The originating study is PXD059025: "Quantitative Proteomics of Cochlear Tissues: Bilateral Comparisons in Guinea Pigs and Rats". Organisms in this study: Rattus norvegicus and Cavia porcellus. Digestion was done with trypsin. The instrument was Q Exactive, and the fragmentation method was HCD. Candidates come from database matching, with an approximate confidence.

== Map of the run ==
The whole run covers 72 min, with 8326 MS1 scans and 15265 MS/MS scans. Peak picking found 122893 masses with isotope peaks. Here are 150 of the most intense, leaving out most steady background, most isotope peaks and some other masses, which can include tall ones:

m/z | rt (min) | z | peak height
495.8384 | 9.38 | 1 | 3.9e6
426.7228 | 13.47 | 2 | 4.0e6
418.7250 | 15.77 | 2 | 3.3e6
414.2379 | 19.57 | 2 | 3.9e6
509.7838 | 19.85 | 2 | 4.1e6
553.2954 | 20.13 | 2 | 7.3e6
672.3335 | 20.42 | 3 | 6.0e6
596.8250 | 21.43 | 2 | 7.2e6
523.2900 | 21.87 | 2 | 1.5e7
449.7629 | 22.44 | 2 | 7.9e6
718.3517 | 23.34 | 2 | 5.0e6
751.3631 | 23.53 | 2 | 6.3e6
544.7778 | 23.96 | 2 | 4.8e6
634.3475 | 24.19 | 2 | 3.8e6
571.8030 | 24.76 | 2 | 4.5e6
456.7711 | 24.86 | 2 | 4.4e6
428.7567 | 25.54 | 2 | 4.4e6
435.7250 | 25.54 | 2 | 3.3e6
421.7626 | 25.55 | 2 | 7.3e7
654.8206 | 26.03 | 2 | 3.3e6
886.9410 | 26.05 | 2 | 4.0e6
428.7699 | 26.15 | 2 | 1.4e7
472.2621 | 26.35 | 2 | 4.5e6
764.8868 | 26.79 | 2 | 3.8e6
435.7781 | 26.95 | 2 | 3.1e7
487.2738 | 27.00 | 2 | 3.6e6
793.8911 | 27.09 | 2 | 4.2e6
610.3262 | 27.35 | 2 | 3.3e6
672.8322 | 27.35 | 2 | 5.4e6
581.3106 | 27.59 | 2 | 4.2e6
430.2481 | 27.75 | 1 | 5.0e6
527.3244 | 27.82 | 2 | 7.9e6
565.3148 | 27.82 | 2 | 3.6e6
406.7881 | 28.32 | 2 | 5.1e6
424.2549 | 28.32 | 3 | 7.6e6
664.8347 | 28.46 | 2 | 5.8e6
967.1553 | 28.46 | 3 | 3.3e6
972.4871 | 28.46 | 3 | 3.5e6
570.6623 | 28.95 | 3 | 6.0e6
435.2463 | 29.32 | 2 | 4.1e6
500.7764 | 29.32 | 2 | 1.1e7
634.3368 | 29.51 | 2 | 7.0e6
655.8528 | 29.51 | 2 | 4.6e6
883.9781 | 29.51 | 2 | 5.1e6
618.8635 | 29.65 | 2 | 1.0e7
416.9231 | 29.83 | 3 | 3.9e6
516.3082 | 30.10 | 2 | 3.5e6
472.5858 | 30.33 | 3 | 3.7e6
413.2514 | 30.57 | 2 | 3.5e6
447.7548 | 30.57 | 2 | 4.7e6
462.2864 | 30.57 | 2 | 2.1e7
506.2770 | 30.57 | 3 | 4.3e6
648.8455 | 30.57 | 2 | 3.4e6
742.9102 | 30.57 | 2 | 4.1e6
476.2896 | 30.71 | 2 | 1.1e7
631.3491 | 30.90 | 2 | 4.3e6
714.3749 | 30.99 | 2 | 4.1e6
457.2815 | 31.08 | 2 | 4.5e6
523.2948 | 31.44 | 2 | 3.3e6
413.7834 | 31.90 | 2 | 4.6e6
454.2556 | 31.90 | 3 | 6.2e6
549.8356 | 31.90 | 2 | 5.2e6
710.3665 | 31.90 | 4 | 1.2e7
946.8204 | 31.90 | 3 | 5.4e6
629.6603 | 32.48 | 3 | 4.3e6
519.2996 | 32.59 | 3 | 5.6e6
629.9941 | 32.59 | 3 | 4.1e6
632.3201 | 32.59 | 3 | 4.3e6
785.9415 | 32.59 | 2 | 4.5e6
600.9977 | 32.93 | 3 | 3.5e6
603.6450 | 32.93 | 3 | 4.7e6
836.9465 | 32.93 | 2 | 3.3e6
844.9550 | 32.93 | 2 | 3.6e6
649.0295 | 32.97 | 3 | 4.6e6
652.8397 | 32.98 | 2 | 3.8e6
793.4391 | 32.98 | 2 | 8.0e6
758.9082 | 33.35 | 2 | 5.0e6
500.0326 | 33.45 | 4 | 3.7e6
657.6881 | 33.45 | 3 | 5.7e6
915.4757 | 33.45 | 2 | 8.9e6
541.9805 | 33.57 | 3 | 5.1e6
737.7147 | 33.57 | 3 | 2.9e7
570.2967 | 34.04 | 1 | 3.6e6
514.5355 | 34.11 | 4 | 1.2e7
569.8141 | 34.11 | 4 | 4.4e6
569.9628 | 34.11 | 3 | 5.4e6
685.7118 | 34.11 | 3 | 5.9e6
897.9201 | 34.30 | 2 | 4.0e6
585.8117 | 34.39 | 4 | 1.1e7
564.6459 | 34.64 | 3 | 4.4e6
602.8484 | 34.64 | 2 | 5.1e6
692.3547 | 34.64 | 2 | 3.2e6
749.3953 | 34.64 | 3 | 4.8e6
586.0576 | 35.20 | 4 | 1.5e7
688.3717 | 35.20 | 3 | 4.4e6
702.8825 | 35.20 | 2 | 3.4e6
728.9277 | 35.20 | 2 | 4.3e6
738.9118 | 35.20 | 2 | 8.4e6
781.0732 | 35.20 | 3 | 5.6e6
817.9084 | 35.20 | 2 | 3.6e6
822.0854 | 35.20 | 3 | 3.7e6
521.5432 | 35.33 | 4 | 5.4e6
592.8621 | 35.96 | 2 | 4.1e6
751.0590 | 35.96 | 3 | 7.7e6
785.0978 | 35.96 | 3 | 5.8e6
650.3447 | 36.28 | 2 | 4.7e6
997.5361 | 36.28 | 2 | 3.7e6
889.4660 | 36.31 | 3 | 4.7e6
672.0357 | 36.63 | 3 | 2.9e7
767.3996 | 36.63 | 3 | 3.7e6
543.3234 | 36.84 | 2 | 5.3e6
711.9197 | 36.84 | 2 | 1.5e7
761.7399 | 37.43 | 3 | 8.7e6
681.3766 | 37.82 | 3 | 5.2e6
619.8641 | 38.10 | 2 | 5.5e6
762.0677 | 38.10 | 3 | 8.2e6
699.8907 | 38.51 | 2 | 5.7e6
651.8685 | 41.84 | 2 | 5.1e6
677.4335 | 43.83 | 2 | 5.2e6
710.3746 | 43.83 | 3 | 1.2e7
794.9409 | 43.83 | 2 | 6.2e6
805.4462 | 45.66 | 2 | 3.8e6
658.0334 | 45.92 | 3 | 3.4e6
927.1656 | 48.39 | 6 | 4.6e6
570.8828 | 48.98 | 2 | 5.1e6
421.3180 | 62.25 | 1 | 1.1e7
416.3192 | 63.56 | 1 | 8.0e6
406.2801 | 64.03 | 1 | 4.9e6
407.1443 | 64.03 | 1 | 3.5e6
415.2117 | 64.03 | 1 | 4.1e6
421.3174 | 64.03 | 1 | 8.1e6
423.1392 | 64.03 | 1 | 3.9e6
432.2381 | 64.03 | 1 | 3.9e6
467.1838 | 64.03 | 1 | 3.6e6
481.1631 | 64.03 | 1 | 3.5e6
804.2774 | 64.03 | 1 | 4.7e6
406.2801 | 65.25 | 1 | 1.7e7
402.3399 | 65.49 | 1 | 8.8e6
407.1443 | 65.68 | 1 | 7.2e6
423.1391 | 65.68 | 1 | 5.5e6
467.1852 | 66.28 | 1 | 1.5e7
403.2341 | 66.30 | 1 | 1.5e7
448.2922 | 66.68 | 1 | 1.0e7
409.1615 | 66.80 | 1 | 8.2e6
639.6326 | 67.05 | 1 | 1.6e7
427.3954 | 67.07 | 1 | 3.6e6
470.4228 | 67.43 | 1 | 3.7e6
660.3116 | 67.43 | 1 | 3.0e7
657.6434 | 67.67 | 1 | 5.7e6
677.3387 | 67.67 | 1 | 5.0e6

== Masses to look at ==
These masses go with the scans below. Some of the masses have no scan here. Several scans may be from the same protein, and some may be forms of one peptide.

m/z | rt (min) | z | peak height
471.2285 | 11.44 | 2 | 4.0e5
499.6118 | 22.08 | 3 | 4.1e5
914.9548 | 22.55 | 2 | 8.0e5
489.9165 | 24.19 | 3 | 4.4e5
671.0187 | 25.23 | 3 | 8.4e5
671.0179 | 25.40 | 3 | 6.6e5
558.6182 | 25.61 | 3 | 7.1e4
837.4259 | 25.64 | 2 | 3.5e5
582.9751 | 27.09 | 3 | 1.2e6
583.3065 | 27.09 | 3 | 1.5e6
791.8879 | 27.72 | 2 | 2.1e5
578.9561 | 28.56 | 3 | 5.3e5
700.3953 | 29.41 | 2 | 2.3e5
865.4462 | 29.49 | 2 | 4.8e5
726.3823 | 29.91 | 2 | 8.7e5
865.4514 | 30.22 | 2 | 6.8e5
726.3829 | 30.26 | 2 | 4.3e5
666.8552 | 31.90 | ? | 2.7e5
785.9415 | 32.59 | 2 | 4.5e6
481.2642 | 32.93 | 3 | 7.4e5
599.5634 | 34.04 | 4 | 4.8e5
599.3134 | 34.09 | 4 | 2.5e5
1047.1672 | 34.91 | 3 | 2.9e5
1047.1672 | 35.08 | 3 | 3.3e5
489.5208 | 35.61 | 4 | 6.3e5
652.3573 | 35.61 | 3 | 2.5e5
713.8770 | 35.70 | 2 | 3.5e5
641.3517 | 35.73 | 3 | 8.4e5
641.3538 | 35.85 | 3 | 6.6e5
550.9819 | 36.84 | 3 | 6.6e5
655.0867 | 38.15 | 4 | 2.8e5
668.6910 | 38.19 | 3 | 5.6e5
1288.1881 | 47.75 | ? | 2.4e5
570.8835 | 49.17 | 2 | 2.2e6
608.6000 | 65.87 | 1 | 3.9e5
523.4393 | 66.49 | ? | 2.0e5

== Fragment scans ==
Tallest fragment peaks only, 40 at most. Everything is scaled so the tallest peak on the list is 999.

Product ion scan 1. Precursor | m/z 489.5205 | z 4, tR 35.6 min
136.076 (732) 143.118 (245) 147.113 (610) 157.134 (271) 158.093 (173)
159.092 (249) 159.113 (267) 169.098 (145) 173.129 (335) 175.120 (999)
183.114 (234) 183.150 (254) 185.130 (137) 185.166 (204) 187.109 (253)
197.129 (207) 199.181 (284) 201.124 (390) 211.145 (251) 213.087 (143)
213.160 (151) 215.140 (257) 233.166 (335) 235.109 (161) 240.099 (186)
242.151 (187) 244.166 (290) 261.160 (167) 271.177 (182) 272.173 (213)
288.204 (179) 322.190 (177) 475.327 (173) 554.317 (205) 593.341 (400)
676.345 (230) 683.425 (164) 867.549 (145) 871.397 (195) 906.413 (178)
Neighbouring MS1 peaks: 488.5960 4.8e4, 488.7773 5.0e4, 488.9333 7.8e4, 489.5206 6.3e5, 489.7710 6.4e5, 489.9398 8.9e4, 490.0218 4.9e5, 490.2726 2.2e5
Best hit: ISVDSSELQEALAHSLKK (0.90)
Annotation: 147.113 -> y1, 159.113 -> y4+++, 173.129 -> a2, 183.114 -> b2-H2O, 201.124 -> b2, 322.190 -> int(LAH), 475.327 -> y4, 554.317 -> y10-NH3++, 683.425 -> y6, 867.549 -> y8

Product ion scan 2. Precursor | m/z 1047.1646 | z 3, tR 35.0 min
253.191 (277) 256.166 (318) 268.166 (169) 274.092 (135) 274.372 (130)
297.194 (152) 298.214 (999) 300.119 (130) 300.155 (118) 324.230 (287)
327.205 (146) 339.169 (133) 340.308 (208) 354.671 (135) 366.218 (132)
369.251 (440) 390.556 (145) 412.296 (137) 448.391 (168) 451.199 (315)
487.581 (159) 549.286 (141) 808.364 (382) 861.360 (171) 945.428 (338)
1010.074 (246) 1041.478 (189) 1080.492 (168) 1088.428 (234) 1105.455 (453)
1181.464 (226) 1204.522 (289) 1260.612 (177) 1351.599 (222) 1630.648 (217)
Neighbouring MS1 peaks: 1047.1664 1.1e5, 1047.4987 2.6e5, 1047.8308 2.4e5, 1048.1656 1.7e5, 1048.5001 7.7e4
Best hit: LALLAASGPGIYSDDQSEFVC[+57.0215]HTQQSGC[+57.0215]K (0.90)
Annotation: 256.166 -> int(LAA), 268.166 -> int(PGI), 298.214 -> b3, 369.251 -> int(ALLA), 451.199 -> y4, 808.364 -> y7, 945.428 -> y8, 1041.478 -> precursor-NH3+++, 1105.455 -> y9, 1204.522 -> y10, 1351.599 -> y11

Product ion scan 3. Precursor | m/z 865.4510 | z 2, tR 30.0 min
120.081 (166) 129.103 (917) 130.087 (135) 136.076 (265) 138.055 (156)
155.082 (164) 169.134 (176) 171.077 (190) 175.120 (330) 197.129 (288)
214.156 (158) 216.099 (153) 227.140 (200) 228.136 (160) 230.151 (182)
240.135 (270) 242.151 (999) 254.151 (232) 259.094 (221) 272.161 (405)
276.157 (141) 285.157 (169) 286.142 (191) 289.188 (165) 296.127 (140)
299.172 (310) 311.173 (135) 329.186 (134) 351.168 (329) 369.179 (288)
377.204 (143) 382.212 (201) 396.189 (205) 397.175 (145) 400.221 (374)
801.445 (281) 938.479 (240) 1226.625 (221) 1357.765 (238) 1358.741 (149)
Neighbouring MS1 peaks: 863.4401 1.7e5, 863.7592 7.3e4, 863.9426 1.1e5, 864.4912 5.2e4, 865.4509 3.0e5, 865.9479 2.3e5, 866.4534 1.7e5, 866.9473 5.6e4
Best hit: [-17.0265]-QKEPTNTFPVVETKE (0.90)
Annotation: 120.081 -> Imm-F, 240.135 -> b2, 276.157 -> y2, 351.168 -> b3-H2O, 369.179 -> b3, 377.204 -> y3, 801.445 -> y7

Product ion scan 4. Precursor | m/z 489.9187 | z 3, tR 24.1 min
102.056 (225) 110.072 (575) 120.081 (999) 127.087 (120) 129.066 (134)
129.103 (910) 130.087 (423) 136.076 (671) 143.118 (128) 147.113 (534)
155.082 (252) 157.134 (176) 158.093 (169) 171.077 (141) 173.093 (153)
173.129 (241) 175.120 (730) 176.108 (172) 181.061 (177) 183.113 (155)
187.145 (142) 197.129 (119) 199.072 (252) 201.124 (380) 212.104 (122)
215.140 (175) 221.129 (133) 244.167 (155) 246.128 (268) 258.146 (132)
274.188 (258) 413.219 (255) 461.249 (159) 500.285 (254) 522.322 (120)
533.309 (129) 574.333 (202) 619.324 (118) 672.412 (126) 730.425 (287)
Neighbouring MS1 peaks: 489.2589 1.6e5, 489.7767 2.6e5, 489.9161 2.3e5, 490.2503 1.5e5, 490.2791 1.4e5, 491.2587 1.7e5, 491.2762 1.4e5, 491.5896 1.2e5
Best hit: EAAYHPEVAPEVR (0.90)
Annotation: 102.056 -> a1, 110.072 -> Imm-H, 136.076 -> Imm-Y, 158.093 -> y1-NH3, 173.093 -> a2, 175.120 -> y1, 274.188 -> y2, 500.285 -> y4

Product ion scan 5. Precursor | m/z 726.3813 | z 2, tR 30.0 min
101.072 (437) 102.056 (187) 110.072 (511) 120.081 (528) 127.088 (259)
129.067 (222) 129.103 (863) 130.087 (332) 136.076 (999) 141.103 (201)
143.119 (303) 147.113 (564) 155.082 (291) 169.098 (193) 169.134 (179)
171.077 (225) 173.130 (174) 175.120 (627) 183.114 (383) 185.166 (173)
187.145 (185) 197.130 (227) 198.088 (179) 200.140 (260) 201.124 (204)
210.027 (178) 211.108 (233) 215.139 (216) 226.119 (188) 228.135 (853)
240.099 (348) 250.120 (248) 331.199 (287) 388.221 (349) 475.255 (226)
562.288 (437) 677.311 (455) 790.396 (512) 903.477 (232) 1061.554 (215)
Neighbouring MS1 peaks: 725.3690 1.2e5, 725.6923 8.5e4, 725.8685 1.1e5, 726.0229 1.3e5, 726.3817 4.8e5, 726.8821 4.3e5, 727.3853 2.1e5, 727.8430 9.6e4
Best hit: INYGTIIDSSGPSK (0.99)
Annotation: 127.088 -> int(GP-CO), 129.103 -> y1-H2O, 130.087 -> y1-NH3, 136.076 -> Imm-Y, 147.113 -> y1, 155.082 -> int(GP), 187.145 -> int(TI-CO), 197.130 -> int(TI-H2O), 200.140 -> a2, 211.108 -> b2-NH3, 215.139 -> int(TI), 228.135 -> b2, 331.199 -> y3, 388.221 -> y4, 475.255 -> y5, 562.288 -> y6, 677.311 -> y7, 790.396 -> y8, 903.477 -> y9, 1061.554 -> y11

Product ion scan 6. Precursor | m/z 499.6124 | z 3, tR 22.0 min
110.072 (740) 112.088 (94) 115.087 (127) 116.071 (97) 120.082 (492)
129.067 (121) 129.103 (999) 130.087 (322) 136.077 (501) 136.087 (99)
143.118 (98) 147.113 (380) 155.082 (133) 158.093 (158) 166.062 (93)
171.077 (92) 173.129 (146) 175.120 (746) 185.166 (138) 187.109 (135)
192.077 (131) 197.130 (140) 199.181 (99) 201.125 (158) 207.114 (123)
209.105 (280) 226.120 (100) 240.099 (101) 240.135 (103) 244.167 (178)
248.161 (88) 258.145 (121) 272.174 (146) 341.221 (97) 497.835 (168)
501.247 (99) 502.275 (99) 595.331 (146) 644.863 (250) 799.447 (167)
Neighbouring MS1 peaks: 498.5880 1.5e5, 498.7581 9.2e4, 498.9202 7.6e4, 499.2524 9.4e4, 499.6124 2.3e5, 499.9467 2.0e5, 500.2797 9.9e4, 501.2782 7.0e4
Best hit: AHVSFRPTVAQQR (0.85); or anything else (0.15)
Annotation: 110.072 -> Imm-H, 112.088 -> Imm-R-NH3, 120.082 -> Imm-F, 158.093 -> y1-NH3, 175.120 -> y1, 209.105 -> b2, 502.275 -> y4, 595.331 -> y10++, 644.863 -> y11++, 799.447 -> y7

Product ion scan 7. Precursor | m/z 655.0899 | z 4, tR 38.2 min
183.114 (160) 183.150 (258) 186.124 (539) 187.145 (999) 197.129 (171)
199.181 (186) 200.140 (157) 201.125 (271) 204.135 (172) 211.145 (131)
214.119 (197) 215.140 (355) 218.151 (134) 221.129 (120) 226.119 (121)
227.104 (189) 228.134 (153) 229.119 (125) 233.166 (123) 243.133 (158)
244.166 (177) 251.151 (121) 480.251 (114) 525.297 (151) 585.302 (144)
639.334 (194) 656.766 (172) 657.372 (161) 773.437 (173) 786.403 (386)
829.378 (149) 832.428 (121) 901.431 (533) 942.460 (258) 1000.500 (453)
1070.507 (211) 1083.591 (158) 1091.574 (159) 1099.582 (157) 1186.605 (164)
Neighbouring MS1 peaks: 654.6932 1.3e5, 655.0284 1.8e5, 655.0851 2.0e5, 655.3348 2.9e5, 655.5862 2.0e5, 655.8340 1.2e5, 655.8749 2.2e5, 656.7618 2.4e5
Best hit: TILEDLRAEDQFSVVDFNHNVR (0.90)
Annotation: 186.124 -> int(NV-CO), 187.145 -> a2, 197.129 -> b2-H2O, 201.125 -> int(DL-CO), 214.119 -> int(NV), 215.140 -> b2, 229.119 -> int(DL), 243.133 -> int(LE), 639.334 -> y5, 786.403 -> y6, 901.431 -> y7, 1000.500 -> y8, 1186.605 -> y10

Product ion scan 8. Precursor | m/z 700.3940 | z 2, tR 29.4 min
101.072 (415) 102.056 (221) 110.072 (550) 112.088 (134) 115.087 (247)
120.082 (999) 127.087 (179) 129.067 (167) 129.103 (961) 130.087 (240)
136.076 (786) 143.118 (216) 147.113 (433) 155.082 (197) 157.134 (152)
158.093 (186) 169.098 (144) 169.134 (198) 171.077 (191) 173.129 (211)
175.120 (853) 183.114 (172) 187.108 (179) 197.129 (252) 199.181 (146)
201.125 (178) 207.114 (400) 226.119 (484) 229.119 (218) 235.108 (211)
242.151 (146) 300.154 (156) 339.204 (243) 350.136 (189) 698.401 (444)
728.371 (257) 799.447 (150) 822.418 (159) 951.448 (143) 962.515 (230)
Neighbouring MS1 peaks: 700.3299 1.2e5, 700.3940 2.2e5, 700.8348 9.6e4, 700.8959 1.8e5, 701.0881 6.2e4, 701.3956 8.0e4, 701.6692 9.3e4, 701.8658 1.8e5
Best hit: VPQLYTPAGAQVR (0.90)
Annotation: 101.072 -> Imm-Q, 112.088 -> Imm-R-NH3, 136.076 -> Imm-Y, 158.093 -> y1-NH3, 169.134 -> a2, 175.120 -> y1, 197.129 -> b2, 226.119 -> int(PAG), 339.204 -> int(PQL), 698.401 -> y7, 799.447 -> b7, 962.515 -> y9

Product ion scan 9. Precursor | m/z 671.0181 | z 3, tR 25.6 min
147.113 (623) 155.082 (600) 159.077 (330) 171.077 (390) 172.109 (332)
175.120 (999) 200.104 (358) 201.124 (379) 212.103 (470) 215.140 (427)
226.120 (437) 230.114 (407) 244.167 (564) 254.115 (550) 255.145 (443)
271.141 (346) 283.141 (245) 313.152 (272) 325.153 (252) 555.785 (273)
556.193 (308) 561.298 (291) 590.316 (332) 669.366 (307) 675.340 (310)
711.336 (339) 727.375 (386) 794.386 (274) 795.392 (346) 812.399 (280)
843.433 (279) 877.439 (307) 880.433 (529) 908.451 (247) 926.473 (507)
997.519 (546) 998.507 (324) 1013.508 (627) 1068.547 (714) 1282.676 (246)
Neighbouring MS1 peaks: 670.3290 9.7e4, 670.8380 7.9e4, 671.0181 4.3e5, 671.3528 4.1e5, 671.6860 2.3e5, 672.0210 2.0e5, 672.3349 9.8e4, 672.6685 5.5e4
Best hit: QAAASATQTIAAAQHASSTPK (0.99)
Annotation: 147.113 -> y1, 159.077 -> int(AS), 172.109 -> a2, 200.104 -> b2, 212.103 -> int(TQ-H2O), 215.140 -> int(TI), 230.114 -> int(TQ), 244.167 -> y2, 254.115 -> b3-NH3, 271.141 -> b3, 325.153 -> b4-NH3, 590.316 -> y6, 727.375 -> y7, 812.399 -> b9-H2O, 926.473 -> y9, 1068.547 -> y11, 1282.676 -> y13

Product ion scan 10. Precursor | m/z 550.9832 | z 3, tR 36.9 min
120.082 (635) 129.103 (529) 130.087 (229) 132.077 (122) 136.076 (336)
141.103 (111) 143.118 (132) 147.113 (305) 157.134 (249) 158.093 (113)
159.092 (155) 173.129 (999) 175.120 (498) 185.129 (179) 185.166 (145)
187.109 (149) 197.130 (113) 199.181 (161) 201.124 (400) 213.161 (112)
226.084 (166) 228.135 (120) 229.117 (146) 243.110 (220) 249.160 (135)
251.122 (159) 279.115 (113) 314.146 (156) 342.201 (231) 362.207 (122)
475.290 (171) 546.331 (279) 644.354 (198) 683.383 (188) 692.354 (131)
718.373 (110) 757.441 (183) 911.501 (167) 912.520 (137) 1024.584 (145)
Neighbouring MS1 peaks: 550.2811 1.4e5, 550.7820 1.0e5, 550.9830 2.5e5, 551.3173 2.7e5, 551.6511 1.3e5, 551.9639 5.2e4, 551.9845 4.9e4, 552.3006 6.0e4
Best hit: SLNQALLDLHALGSAK (0.99)
Annotation: 129.103 -> y1-H2O, 130.087 -> y1-NH3, 147.113 -> y1, 173.129 -> a2, 201.124 -> b2, 314.146 -> int(NQA), 342.201 -> y7++, 362.207 -> y4, 475.290 -> y5, 546.331 -> y6, 683.383 -> y7, 911.501 -> y9, 1024.584 -> y10

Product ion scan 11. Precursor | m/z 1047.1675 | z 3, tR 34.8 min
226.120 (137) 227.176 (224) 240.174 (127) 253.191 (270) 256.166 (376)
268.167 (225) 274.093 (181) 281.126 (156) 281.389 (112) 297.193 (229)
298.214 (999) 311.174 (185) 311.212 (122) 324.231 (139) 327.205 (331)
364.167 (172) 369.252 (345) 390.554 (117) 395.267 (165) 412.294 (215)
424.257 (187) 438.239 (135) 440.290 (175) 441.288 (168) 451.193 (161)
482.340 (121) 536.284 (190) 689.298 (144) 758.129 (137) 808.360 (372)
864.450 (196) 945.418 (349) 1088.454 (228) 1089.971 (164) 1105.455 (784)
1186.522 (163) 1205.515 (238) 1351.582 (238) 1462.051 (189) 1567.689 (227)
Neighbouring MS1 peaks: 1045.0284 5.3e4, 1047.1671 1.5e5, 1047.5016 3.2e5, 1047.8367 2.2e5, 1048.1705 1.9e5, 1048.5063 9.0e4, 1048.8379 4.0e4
The same precursor as scan 2 and at about the same time. Recurring here: scan 2's b3, y4, y7, y8, y9 and y11.
Best hit: LALLAASGPGIYSDDQSEFVC[+57.0215]HTQQSGC[+57.0215]K (0.90)
Annotation: 227.176 -> int(LL), 256.166 -> int(LAA), 268.167 -> int(PGI), 281.126 -> y5-H2O++, 298.214 -> b3, 364.167 -> y3, 369.252 -> int(ALLA), 451.193 -> y4, 482.340 -> b5, 689.298 -> y6-H2O, 808.360 -> y7, 945.418 -> y8, 1088.454 -> y18++, 1105.455 -> y9, 1186.522 -> y10-H2O, 1351.582 -> y11, 1567.689 -> y13

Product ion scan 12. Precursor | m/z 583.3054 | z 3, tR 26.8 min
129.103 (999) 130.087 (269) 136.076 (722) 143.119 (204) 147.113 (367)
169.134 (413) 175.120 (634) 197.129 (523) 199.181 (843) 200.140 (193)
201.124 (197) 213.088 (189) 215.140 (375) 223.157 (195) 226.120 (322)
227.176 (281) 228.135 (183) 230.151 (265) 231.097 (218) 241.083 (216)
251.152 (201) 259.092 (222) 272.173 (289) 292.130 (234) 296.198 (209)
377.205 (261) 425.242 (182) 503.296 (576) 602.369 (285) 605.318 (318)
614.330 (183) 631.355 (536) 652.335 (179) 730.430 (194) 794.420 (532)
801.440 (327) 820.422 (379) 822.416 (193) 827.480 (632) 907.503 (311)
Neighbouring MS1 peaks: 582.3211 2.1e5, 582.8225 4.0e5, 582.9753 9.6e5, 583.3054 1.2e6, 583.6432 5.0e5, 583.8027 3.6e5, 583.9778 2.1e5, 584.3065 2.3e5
Best hit: QKEPTNTFPVVETKE selected as M+1 (0.30); or QKEPTN[+0.9840]TFPVVETKE (0.15); or NLTSSSLNDISDKPEK (0.10); or anything else (0.45)
Annotation (first sequence): 377.205 -> y3, 605.318 -> y5, 801.440 -> y7

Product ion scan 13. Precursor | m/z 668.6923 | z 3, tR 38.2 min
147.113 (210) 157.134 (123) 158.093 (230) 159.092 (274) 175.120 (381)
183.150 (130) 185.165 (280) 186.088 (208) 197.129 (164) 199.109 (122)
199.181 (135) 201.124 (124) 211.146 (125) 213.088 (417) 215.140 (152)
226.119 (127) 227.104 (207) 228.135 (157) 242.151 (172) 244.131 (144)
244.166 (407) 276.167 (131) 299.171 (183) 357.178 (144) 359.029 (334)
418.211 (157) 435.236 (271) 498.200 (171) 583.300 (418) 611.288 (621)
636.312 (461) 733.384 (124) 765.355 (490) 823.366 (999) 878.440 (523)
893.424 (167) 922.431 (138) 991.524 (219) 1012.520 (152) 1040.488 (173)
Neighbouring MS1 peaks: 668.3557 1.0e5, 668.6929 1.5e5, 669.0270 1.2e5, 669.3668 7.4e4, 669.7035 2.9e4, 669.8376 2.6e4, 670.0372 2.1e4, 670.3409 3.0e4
Best hit: no peptide assigned

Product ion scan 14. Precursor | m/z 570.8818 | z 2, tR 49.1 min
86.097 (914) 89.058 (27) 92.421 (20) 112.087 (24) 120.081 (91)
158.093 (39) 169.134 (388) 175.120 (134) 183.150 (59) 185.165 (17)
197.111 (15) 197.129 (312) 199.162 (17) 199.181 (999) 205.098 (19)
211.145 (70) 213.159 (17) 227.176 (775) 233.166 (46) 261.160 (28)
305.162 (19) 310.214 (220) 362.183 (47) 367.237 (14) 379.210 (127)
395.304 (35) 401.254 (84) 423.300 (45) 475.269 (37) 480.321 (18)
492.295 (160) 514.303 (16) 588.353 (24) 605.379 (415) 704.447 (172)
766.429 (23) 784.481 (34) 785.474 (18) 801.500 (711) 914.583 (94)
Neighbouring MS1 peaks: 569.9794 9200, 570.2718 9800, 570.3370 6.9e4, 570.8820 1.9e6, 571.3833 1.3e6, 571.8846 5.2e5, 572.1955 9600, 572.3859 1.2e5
Best hit: LLLPVLLGFR (0.99)
Annotation: 86.097 -> Imm-L/I, 112.087 -> Imm-R-NH3, 120.081 -> Imm-F, 158.093 -> y1-NH3, 169.134 -> int(PV-CO), 175.120 -> y1, 183.150 -> int(LP-CO), 185.165 -> int(VL-CO), 197.129 -> int(PV), 199.181 -> a2, 205.098 -> int(GF), 211.145 -> int(LP), 213.159 -> int(VL), 227.176 -> b2, 305.162 -> y2-NH3, 310.214 -> int(LPV), 362.183 -> y3-NH3, 379.210 -> y3, 401.254 -> y7++, 423.300 -> int(LLPV), 475.269 -> y4-NH3, 480.321 -> int(PVLLG), 492.295 -> y4, 588.353 -> y5-NH3, 605.379 -> y5, 704.447 -> y6, 784.481 -> y7-NH3, 801.500 -> y7, 914.583 -> y8

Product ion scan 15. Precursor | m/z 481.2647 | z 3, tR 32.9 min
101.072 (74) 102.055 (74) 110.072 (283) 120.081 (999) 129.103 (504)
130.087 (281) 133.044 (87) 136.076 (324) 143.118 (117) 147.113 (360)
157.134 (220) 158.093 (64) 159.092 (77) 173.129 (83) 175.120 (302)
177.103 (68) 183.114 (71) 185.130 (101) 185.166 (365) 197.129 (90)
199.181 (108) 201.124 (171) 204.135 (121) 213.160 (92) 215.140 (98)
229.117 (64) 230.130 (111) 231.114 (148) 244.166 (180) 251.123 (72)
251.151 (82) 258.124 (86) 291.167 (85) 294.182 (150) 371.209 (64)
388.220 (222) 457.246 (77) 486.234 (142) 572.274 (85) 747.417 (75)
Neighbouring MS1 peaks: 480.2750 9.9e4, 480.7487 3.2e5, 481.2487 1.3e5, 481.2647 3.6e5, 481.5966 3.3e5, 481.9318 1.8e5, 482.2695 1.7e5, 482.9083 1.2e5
Best hit: VLGFC[+57.0215]HLNLPSGK (0.99)
Annotation: 110.072 -> Imm-H, 120.081 -> Imm-F, 129.103 -> y1-H2O, 130.087 -> y1-NH3, 133.044 -> Imm-C(cam), 147.113 -> y1, 185.166 -> a2, 204.135 -> y2, 213.160 -> b2, 251.151 -> int(HL), 291.167 -> y3, 388.220 -> y4

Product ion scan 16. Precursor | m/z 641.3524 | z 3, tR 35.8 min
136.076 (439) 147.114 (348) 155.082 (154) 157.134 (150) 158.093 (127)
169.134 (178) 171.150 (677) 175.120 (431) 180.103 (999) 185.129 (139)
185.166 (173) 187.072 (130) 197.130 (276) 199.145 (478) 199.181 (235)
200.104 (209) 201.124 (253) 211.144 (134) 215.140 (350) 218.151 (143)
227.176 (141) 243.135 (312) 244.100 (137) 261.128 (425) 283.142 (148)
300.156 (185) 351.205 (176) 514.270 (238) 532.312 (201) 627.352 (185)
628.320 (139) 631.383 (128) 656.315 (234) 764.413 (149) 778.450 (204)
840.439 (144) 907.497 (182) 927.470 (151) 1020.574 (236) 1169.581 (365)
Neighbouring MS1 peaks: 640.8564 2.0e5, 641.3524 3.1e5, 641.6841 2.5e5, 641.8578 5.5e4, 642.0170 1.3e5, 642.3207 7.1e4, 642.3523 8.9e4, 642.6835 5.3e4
Best hit: VVLEGAALGGQYHLYGFK (0.90)
Annotation: 136.076 -> Imm-Y, 147.114 -> y1, 171.150 -> a2, 199.145 -> b2, 200.104 -> int(GAA), 300.156 -> int(LEG), 351.205 -> y3, 514.270 -> y4, 627.352 -> y5, 764.413 -> y6, 927.470 -> y7, 1169.581 -> y10
Probably co-isolated: LM[+15.9949]LEFVSNIAK, 2+, precursor 640.86. Ions: 218.151 -> y2, 261.128 -> b2, 532.312 -> y5, 631.383 -> y6, 778.450 -> y7, 907.497 -> y8, 1020.574 -> y9

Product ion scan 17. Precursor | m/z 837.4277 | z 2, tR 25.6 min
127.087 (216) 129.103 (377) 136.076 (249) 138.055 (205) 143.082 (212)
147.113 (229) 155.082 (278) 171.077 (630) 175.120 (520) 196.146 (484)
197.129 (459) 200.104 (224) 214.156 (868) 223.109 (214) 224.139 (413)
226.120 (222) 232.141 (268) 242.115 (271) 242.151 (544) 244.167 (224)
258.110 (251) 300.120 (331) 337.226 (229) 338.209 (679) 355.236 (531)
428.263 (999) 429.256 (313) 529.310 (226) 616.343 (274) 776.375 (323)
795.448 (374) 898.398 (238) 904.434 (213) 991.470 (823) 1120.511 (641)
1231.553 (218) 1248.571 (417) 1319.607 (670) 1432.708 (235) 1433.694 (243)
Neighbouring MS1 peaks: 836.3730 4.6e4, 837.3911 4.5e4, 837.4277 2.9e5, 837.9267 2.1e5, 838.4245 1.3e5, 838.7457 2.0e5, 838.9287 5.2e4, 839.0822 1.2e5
Best hit: QLLAQESQC[+57.0215]STPVGR (0.99)
Annotation: 175.120 -> y1, 197.129 -> int(PV), 200.104 -> int(AQ), 214.156 -> a2, 224.139 -> b2-H2O, 232.141 -> y2, 242.151 -> b2, 258.110 -> int(QE), 337.226 -> b3-H2O, 338.209 -> b3-NH3, 355.236 -> b3, 428.263 -> y4, 529.310 -> y5, 616.343 -> y6, 776.375 -> y7, 904.434 -> y8, 991.470 -> y9, 1120.511 -> y10, 1231.553 -> y11-NH3, 1248.571 -> y11, 1319.607 -> y12

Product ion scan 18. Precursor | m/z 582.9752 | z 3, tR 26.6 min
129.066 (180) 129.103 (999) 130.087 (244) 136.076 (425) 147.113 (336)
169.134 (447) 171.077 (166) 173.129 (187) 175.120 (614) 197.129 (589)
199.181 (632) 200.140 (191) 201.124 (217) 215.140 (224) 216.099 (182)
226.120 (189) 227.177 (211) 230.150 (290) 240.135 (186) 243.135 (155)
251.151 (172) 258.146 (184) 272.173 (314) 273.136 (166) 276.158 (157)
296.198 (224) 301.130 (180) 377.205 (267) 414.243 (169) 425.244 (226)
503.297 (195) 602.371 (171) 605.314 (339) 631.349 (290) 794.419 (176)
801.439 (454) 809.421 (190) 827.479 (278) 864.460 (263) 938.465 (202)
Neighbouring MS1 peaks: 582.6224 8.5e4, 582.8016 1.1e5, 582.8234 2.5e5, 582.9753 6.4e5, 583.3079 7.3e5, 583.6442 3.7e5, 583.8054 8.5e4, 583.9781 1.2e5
Relative to scan 3, this peptide measures about 17.02 Da heavier. The peaks in common include that scan's y2, y3 and y7.
Best hit: QKEPTNTFPVVETKE (0.90)
Annotation: 240.135 -> b2-NH3, 258.146 -> y2-H2O, 276.158 -> y2, 377.205 -> y3, 605.314 -> y5, 801.439 -> y7

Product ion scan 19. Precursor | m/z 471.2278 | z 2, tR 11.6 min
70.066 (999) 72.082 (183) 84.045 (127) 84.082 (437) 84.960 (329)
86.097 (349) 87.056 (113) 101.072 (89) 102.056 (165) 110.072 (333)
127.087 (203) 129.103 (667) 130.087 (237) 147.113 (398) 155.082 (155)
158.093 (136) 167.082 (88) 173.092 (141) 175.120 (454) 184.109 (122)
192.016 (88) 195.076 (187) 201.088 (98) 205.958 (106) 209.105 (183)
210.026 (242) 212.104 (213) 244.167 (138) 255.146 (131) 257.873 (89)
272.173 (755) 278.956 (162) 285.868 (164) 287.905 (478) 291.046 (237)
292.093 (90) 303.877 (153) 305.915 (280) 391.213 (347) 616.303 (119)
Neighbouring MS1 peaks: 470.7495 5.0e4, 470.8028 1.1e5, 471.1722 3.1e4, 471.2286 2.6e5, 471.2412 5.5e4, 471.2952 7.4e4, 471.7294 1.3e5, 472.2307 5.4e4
Best hit: NPNTNEPR (0.98)
Annotation: 70.066 -> Imm-P, 84.045 -> Imm-E-H2O, 87.056 -> a1, 102.056 -> Imm-E, 158.093 -> y1-NH3, 175.120 -> y1, 184.109 -> a2, 195.076 -> b2-NH3, 212.104 -> b2, 255.146 -> y2-NH3, 272.173 -> y2, 616.303 -> y5

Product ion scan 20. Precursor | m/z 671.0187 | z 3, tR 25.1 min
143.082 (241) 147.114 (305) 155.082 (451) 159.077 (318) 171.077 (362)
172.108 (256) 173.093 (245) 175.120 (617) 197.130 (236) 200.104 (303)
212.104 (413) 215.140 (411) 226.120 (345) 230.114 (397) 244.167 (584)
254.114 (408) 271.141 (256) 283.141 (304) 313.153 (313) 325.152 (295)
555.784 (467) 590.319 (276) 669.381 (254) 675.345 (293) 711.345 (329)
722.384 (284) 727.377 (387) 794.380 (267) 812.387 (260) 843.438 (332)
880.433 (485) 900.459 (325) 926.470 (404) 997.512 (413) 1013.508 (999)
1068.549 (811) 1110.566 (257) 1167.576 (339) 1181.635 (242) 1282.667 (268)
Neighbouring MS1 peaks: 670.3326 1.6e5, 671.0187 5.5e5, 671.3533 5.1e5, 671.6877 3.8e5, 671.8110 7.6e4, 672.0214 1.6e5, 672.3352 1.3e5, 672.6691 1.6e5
Same precursor as scan 9 and at about the same time. Recurring here: that scan's b2, b3, y1, y2, y6, y7, y9 and y11.
Best hit: QAAASATQTIAAAQHASSTPK (0.99)
Annotation: 147.114 -> y1, 172.108 -> a2, 200.104 -> b2, 212.104 -> int(AAS-H2O), 230.114 -> int(AAS), 244.167 -> y2, 254.114 -> b3-NH3, 271.141 -> b3, 325.152 -> b4-NH3, 590.319 -> y6, 711.345 -> b8-H2O, 727.377 -> y7, 812.387 -> b9-H2O, 926.470 -> y9, 997.512 -> y10, 1068.549 -> y11, 1181.635 -> y12

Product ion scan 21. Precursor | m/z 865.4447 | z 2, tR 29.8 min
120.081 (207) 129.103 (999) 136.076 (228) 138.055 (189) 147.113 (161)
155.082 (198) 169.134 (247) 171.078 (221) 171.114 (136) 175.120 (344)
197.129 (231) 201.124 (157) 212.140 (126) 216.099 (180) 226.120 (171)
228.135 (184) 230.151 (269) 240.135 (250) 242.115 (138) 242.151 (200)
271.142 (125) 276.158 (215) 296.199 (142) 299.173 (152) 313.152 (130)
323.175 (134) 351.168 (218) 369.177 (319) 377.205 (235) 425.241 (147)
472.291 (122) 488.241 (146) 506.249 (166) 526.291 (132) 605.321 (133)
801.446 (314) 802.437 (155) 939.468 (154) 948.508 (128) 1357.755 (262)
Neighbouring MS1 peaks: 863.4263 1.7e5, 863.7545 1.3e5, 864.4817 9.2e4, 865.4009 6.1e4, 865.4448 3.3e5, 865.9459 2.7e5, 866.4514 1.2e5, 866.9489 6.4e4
The same precursor as scan 3 and at about the same time. Recurring here: that scan's b2, b3, y2, y3 and y7.
Best hit: [-17.0265]-QKEPTNTFPVVETKE (0.99)
Annotation: 120.081 -> Imm-F, 212.140 -> a2, 240.135 -> b2, 276.158 -> y2, 296.199 -> int(PVV), 313.152 -> int(PTN), 351.168 -> b3-H2O, 369.177 -> b3, 377.205 -> y3, 425.241 -> int(PVVE), 488.241 -> y4-H2O, 506.249 -> y4, 526.291 -> int(PVVET), 605.321 -> y5, 801.446 -> y7, 948.508 -> y8

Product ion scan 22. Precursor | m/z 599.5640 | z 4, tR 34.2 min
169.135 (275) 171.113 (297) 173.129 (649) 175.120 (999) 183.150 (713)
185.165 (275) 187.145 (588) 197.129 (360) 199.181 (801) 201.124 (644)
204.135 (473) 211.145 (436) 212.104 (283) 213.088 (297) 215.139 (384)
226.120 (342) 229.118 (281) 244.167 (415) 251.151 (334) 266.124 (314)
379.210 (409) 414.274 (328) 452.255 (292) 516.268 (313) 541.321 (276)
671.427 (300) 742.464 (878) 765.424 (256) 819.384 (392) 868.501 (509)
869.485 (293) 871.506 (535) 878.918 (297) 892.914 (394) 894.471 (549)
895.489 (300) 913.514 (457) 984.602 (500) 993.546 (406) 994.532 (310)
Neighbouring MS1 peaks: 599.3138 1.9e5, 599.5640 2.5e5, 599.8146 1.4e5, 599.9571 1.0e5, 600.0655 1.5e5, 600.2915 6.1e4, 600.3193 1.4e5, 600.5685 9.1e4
Best hit: HGALHYESYYRPYFPVPIGK selected as M+1 (0.90)
Annotation: 204.135 -> y2, 266.124 -> b3, 379.210 -> b4, 414.274 -> y4, 452.255 -> y8-NH3++, 516.268 -> b5, 819.384 -> b13++, 892.914 -> b14++

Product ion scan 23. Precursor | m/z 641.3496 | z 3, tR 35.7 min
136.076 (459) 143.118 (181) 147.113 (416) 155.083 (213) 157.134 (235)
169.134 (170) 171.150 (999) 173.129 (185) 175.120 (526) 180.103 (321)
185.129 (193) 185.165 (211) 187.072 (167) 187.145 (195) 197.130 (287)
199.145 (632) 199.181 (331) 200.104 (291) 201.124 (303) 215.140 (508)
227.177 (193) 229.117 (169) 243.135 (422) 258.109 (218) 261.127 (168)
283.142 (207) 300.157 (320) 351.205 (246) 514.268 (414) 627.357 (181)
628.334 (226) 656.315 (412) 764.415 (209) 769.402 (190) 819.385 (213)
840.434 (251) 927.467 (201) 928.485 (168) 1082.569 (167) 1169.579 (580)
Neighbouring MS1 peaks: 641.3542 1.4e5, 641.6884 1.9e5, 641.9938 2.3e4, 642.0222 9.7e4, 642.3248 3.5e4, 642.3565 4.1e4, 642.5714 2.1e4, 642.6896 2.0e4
Same precursor as scan 16 and at about the same time. Recurring here: scan 16's b2, y1, y3, y4, y5, y6 and y10.
Best hit: VVLEGAALGGQYHLYGFK (0.90)
Annotation: 136.076 -> Imm-Y, 147.113 -> y1, 171.150 -> a2, 199.145 -> b2, 200.104 -> int(GAA), 258.109 -> int(EGA), 300.157 -> int(LEG), 351.205 -> y3, 514.268 -> y4, 627.357 -> y5, 764.415 -> y6, 1169.579 -> y10

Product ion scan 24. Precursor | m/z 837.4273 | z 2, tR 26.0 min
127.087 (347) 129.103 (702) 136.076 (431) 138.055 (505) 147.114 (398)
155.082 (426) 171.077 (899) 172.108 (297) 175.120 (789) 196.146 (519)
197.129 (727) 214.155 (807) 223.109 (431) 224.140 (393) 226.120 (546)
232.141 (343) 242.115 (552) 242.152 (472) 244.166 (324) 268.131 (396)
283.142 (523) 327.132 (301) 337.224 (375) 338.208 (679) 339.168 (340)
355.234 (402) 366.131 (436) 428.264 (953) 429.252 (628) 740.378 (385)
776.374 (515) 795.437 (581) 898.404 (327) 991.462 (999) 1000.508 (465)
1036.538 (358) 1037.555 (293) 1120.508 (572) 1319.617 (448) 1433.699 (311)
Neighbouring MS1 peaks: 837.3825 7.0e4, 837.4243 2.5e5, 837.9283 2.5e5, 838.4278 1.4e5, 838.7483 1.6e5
Same precursor as scan 17 and at about the same time. Shared peaks include scan 17's b3, y1, y2, y4, y7, y9, y10 and y12.
Best hit: QLLAQESQC[+57.0215]STPVGR (0.99)
Annotation: 175.120 -> y1, 214.155 -> a2, 224.140 -> b2-H2O, 232.141 -> y2, 242.152 -> b2, 337.224 -> b3-H2O, 338.208 -> b3-NH3, 355.234 -> b3, 428.264 -> y4, 776.374 -> y7, 991.462 -> y9, 1120.508 -> y10, 1319.617 -> y12

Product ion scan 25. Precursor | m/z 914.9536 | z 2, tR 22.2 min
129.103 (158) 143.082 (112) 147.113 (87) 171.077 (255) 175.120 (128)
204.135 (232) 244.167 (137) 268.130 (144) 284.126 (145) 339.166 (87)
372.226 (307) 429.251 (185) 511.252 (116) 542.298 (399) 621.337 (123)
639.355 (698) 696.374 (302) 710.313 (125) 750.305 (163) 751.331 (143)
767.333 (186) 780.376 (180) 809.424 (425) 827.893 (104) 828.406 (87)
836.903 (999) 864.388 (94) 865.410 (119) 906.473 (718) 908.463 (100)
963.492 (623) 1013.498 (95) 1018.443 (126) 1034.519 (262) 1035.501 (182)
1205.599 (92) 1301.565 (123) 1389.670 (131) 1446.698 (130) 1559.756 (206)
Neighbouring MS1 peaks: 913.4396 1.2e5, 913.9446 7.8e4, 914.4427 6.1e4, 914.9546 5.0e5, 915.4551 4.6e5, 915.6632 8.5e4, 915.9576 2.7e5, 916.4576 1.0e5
Best hit: no confident match

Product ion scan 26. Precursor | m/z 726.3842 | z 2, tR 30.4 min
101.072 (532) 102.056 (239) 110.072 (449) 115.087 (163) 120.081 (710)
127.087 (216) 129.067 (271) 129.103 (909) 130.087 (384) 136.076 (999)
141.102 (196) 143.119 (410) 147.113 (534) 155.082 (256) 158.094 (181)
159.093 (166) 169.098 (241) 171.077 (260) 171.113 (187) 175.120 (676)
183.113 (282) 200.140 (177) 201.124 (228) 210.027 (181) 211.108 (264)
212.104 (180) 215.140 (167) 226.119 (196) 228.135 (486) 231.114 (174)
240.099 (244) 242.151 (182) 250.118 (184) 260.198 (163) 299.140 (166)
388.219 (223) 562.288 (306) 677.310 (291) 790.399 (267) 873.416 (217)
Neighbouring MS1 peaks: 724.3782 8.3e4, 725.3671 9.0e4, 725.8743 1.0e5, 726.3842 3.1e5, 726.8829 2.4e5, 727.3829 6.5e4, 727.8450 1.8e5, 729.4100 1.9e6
The same precursor as scan 5 and at about the same time. Shared peaks include scan 5's b2, y1, y4, y6, y7 and y8.
Best hit: INYGTIIDSSGPSK (0.90)
Annotation: 129.103 -> y1-H2O, 130.087 -> y1-NH3, 136.076 -> Imm-Y, 147.113 -> y1, 200.140 -> a2, 211.108 -> b2-NH3, 228.135 -> b2, 388.219 -> y4, 562.288 -> y6, 677.310 -> y7, 790.399 -> y8

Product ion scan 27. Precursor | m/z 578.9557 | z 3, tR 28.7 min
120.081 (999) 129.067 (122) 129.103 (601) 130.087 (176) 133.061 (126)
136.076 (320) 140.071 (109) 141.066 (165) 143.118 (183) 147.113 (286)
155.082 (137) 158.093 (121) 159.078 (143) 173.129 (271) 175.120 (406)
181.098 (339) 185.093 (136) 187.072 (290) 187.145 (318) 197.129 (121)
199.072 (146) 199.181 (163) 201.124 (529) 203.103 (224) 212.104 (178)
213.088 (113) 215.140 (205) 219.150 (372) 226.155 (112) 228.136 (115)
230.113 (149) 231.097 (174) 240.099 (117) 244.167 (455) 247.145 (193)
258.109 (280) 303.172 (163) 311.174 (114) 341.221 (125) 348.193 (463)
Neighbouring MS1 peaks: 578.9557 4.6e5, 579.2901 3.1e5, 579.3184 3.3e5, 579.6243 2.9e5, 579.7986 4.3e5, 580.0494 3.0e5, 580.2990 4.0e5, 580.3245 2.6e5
Best hit: unassigned

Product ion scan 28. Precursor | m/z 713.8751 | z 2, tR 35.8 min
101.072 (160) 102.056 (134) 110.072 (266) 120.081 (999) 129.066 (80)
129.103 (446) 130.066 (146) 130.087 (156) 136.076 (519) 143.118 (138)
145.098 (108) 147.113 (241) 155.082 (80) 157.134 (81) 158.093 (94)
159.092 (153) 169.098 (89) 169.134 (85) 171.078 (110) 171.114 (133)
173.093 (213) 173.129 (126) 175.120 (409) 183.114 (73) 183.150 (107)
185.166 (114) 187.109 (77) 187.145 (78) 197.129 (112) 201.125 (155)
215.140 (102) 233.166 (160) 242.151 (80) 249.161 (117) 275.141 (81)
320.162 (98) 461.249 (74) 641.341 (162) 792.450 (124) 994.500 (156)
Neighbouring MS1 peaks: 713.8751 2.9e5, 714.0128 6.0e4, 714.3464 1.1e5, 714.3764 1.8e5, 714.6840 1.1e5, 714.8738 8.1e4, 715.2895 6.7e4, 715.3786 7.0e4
Best hit: TAFISDFAITANR (0.99)
Annotation: 120.081 -> Imm-F, 145.098 -> a2, 155.082 -> b2-H2O, 158.093 -> y1-NH3, 173.093 -> b2, 175.120 -> y1, 320.162 -> b3, 461.249 -> y4, 994.500 -> y9

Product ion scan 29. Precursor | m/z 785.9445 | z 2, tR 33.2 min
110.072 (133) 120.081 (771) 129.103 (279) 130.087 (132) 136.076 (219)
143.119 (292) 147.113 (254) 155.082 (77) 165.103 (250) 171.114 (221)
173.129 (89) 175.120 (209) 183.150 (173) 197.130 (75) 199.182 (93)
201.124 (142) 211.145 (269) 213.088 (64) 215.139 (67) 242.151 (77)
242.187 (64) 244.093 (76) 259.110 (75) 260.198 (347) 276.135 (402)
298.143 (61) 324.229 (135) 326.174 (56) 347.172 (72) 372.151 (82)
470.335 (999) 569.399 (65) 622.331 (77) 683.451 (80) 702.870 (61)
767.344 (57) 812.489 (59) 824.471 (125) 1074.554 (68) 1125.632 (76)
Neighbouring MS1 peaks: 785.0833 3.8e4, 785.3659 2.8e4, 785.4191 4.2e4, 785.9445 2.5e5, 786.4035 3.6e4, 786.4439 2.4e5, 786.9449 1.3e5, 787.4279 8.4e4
Best hit: AVFQANQENVPILK (0.99)
Annotation: 120.081 -> Imm-F, 129.103 -> y1-H2O, 130.087 -> y1-NH3, 143.119 -> a2, 147.113 -> y1, 171.114 -> b2, 183.150 -> int(PI-CO), 197.130 -> int(VP), 211.145 -> int(PI), 242.187 -> y2-H2O, 244.093 -> int(EN), 260.198 -> y2, 276.135 -> int(FQ), 324.229 -> int(PIL), 347.172 -> int(FQA), 372.151 -> int(NQE), 470.335 -> y4, 569.399 -> y5, 683.451 -> y6, 812.489 -> y7, 1125.632 -> y10

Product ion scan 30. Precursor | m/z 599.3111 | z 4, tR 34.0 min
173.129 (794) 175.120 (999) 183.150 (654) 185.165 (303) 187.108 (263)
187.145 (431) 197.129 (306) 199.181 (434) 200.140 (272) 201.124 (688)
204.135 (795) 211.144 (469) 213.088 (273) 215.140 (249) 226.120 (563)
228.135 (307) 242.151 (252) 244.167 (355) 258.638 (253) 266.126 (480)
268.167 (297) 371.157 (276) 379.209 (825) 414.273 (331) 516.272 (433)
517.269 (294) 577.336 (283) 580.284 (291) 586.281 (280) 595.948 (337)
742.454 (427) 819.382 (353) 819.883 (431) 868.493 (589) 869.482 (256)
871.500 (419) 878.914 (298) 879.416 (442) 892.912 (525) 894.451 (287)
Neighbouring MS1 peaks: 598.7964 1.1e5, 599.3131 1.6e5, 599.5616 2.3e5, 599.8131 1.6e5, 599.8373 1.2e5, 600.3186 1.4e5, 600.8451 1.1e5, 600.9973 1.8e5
Best hit: HGALHYESYYRPYFPVPIGK (0.90)
Annotation: 187.108 -> y2-NH3, 204.135 -> y2, 242.151 -> int(GAL), 258.638 -> b5++, 266.126 -> b3, 268.167 -> int(PIG), 379.209 -> b4, 414.273 -> y4, 516.272 -> b5, 819.382 -> b13++, 819.883 -> b13++ M+1, 892.912 -> b14++

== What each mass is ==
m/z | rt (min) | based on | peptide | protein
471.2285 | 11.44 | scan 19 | NPNTNEPR | ATP1A1
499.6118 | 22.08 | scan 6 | AHVSFRPTVAQQR | ITIH2
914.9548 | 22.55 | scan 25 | no label | -
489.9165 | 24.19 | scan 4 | EAAYHPEVAPEVR | TLN1
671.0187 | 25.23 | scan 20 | QAAASATQTIAAAQHASSTPK | TLN1
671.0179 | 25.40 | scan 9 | QAAASATQTIAAAQHASSTPK | TLN1
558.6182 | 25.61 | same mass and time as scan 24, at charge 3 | QLLAQESQC[+57.0215]STPVGR | GJC3
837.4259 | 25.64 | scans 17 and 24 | QLLAQESQC[+57.0215]STPVGR | GJC3
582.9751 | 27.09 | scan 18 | QKEPTNTFPVVETKE | GJC3
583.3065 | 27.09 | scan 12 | QKEPTNTFPVVETKE selected as M+1 (only a guess) | GJC3, if the peptide is right
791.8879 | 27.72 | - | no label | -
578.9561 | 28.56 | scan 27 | no label | -
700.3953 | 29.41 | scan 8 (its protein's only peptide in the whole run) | VPQLYTPAGAQVR | ENPEP (rests on one peptide)
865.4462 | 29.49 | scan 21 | [-17.0265]-QKEPTNTFPVVETKE | GJC3
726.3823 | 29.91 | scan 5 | INYGTIIDSSGPSK | Complement factor H (H0V657)
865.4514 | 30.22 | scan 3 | [-17.0265]-QKEPTNTFPVVETKE | GJC3
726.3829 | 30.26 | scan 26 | INYGTIIDSSGPSK | Complement factor H (H0V657)
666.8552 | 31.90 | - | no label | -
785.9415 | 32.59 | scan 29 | AVFQANQENVPILK | ATP1A1
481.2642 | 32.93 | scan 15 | VLGFC[+57.0215]HLNLPSGK | a variant or close relative of ATP1A1
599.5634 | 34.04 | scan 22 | HGALHYESYYRPYFPVPIGK selected as M+1 | Complement factor H (H0V657)
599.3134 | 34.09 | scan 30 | HGALHYESYYRPYFPVPIGK | Complement factor H (H0V657)
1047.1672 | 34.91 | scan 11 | LALLAASGPGIYSDDQSEFVC[+57.0215]HTQQSGC[+57.0215]K | GJC3
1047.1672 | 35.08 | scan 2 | LALLAASGPGIYSDDQSEFVC[+57.0215]HTQQSGC[+57.0215]K | GJC3
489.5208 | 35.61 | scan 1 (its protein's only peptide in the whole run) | ISVDSSELQEALAHSLKK | KNG1 (rests on one peptide)
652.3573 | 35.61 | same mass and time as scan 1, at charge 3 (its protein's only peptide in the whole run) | ISVDSSELQEALAHSLKK | KNG1 (rests on one peptide)
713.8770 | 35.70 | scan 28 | TAFISDFAITANR | ITIH1
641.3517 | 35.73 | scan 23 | VVLEGAALGGQYHLYGFK | GJC3
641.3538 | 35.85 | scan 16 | VVLEGAALGGQYHLYGFK | GJC3
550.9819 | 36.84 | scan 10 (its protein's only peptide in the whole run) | SLNQALLDLHALGSAK | Ftl (rests on one peptide)
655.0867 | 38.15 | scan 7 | TILEDLRAEDQFSVVDFNHNVR | ITIH2
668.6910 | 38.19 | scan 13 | no label | -
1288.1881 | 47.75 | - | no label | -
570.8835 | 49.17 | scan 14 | LLLPVLLGFR | GJC3
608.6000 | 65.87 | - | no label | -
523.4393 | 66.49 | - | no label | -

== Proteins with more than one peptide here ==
- Scans 2, 3, 11, 14, 16, 17, 18, 21, 23 and 24: 5 peptides of Gap junction protein (GJC3, H0VLP6, Cavia porcellus). These scans cover residues 8-61, 146-163 and 242-256 of its 256 residues. Scan 12 may belong here too.
- Scans 4, 9 and 20: 2 peptides of Talin 1 (TLN1, H0UTV0, Cavia porcellus). These scans cover residues 923-943 and 2226-2238 of its 2537 residues.
- Scans 5, 22, 26 and 30: 2 peptides of Complement factor H (LOC100733902, H0V657, Cavia porcellus). These scans cover residues 343-362 and 865-878 of its 1226 residues.
- Scans 6 and 7: 2 peptides of Inter-alpha-trypsin inhibitor heavy chain 2 (ITIH2, H0VH18, Cavia porcellus). These scans cover residues 252-264 and 340-361 of its 949 residues.
- Scans 15, 19 and 29: 3 peptides of Sodium/potassium-transporting ATPase subunit alpha (ATP1A1, A0A286XK64, Cavia porcellus) or of its close relatives.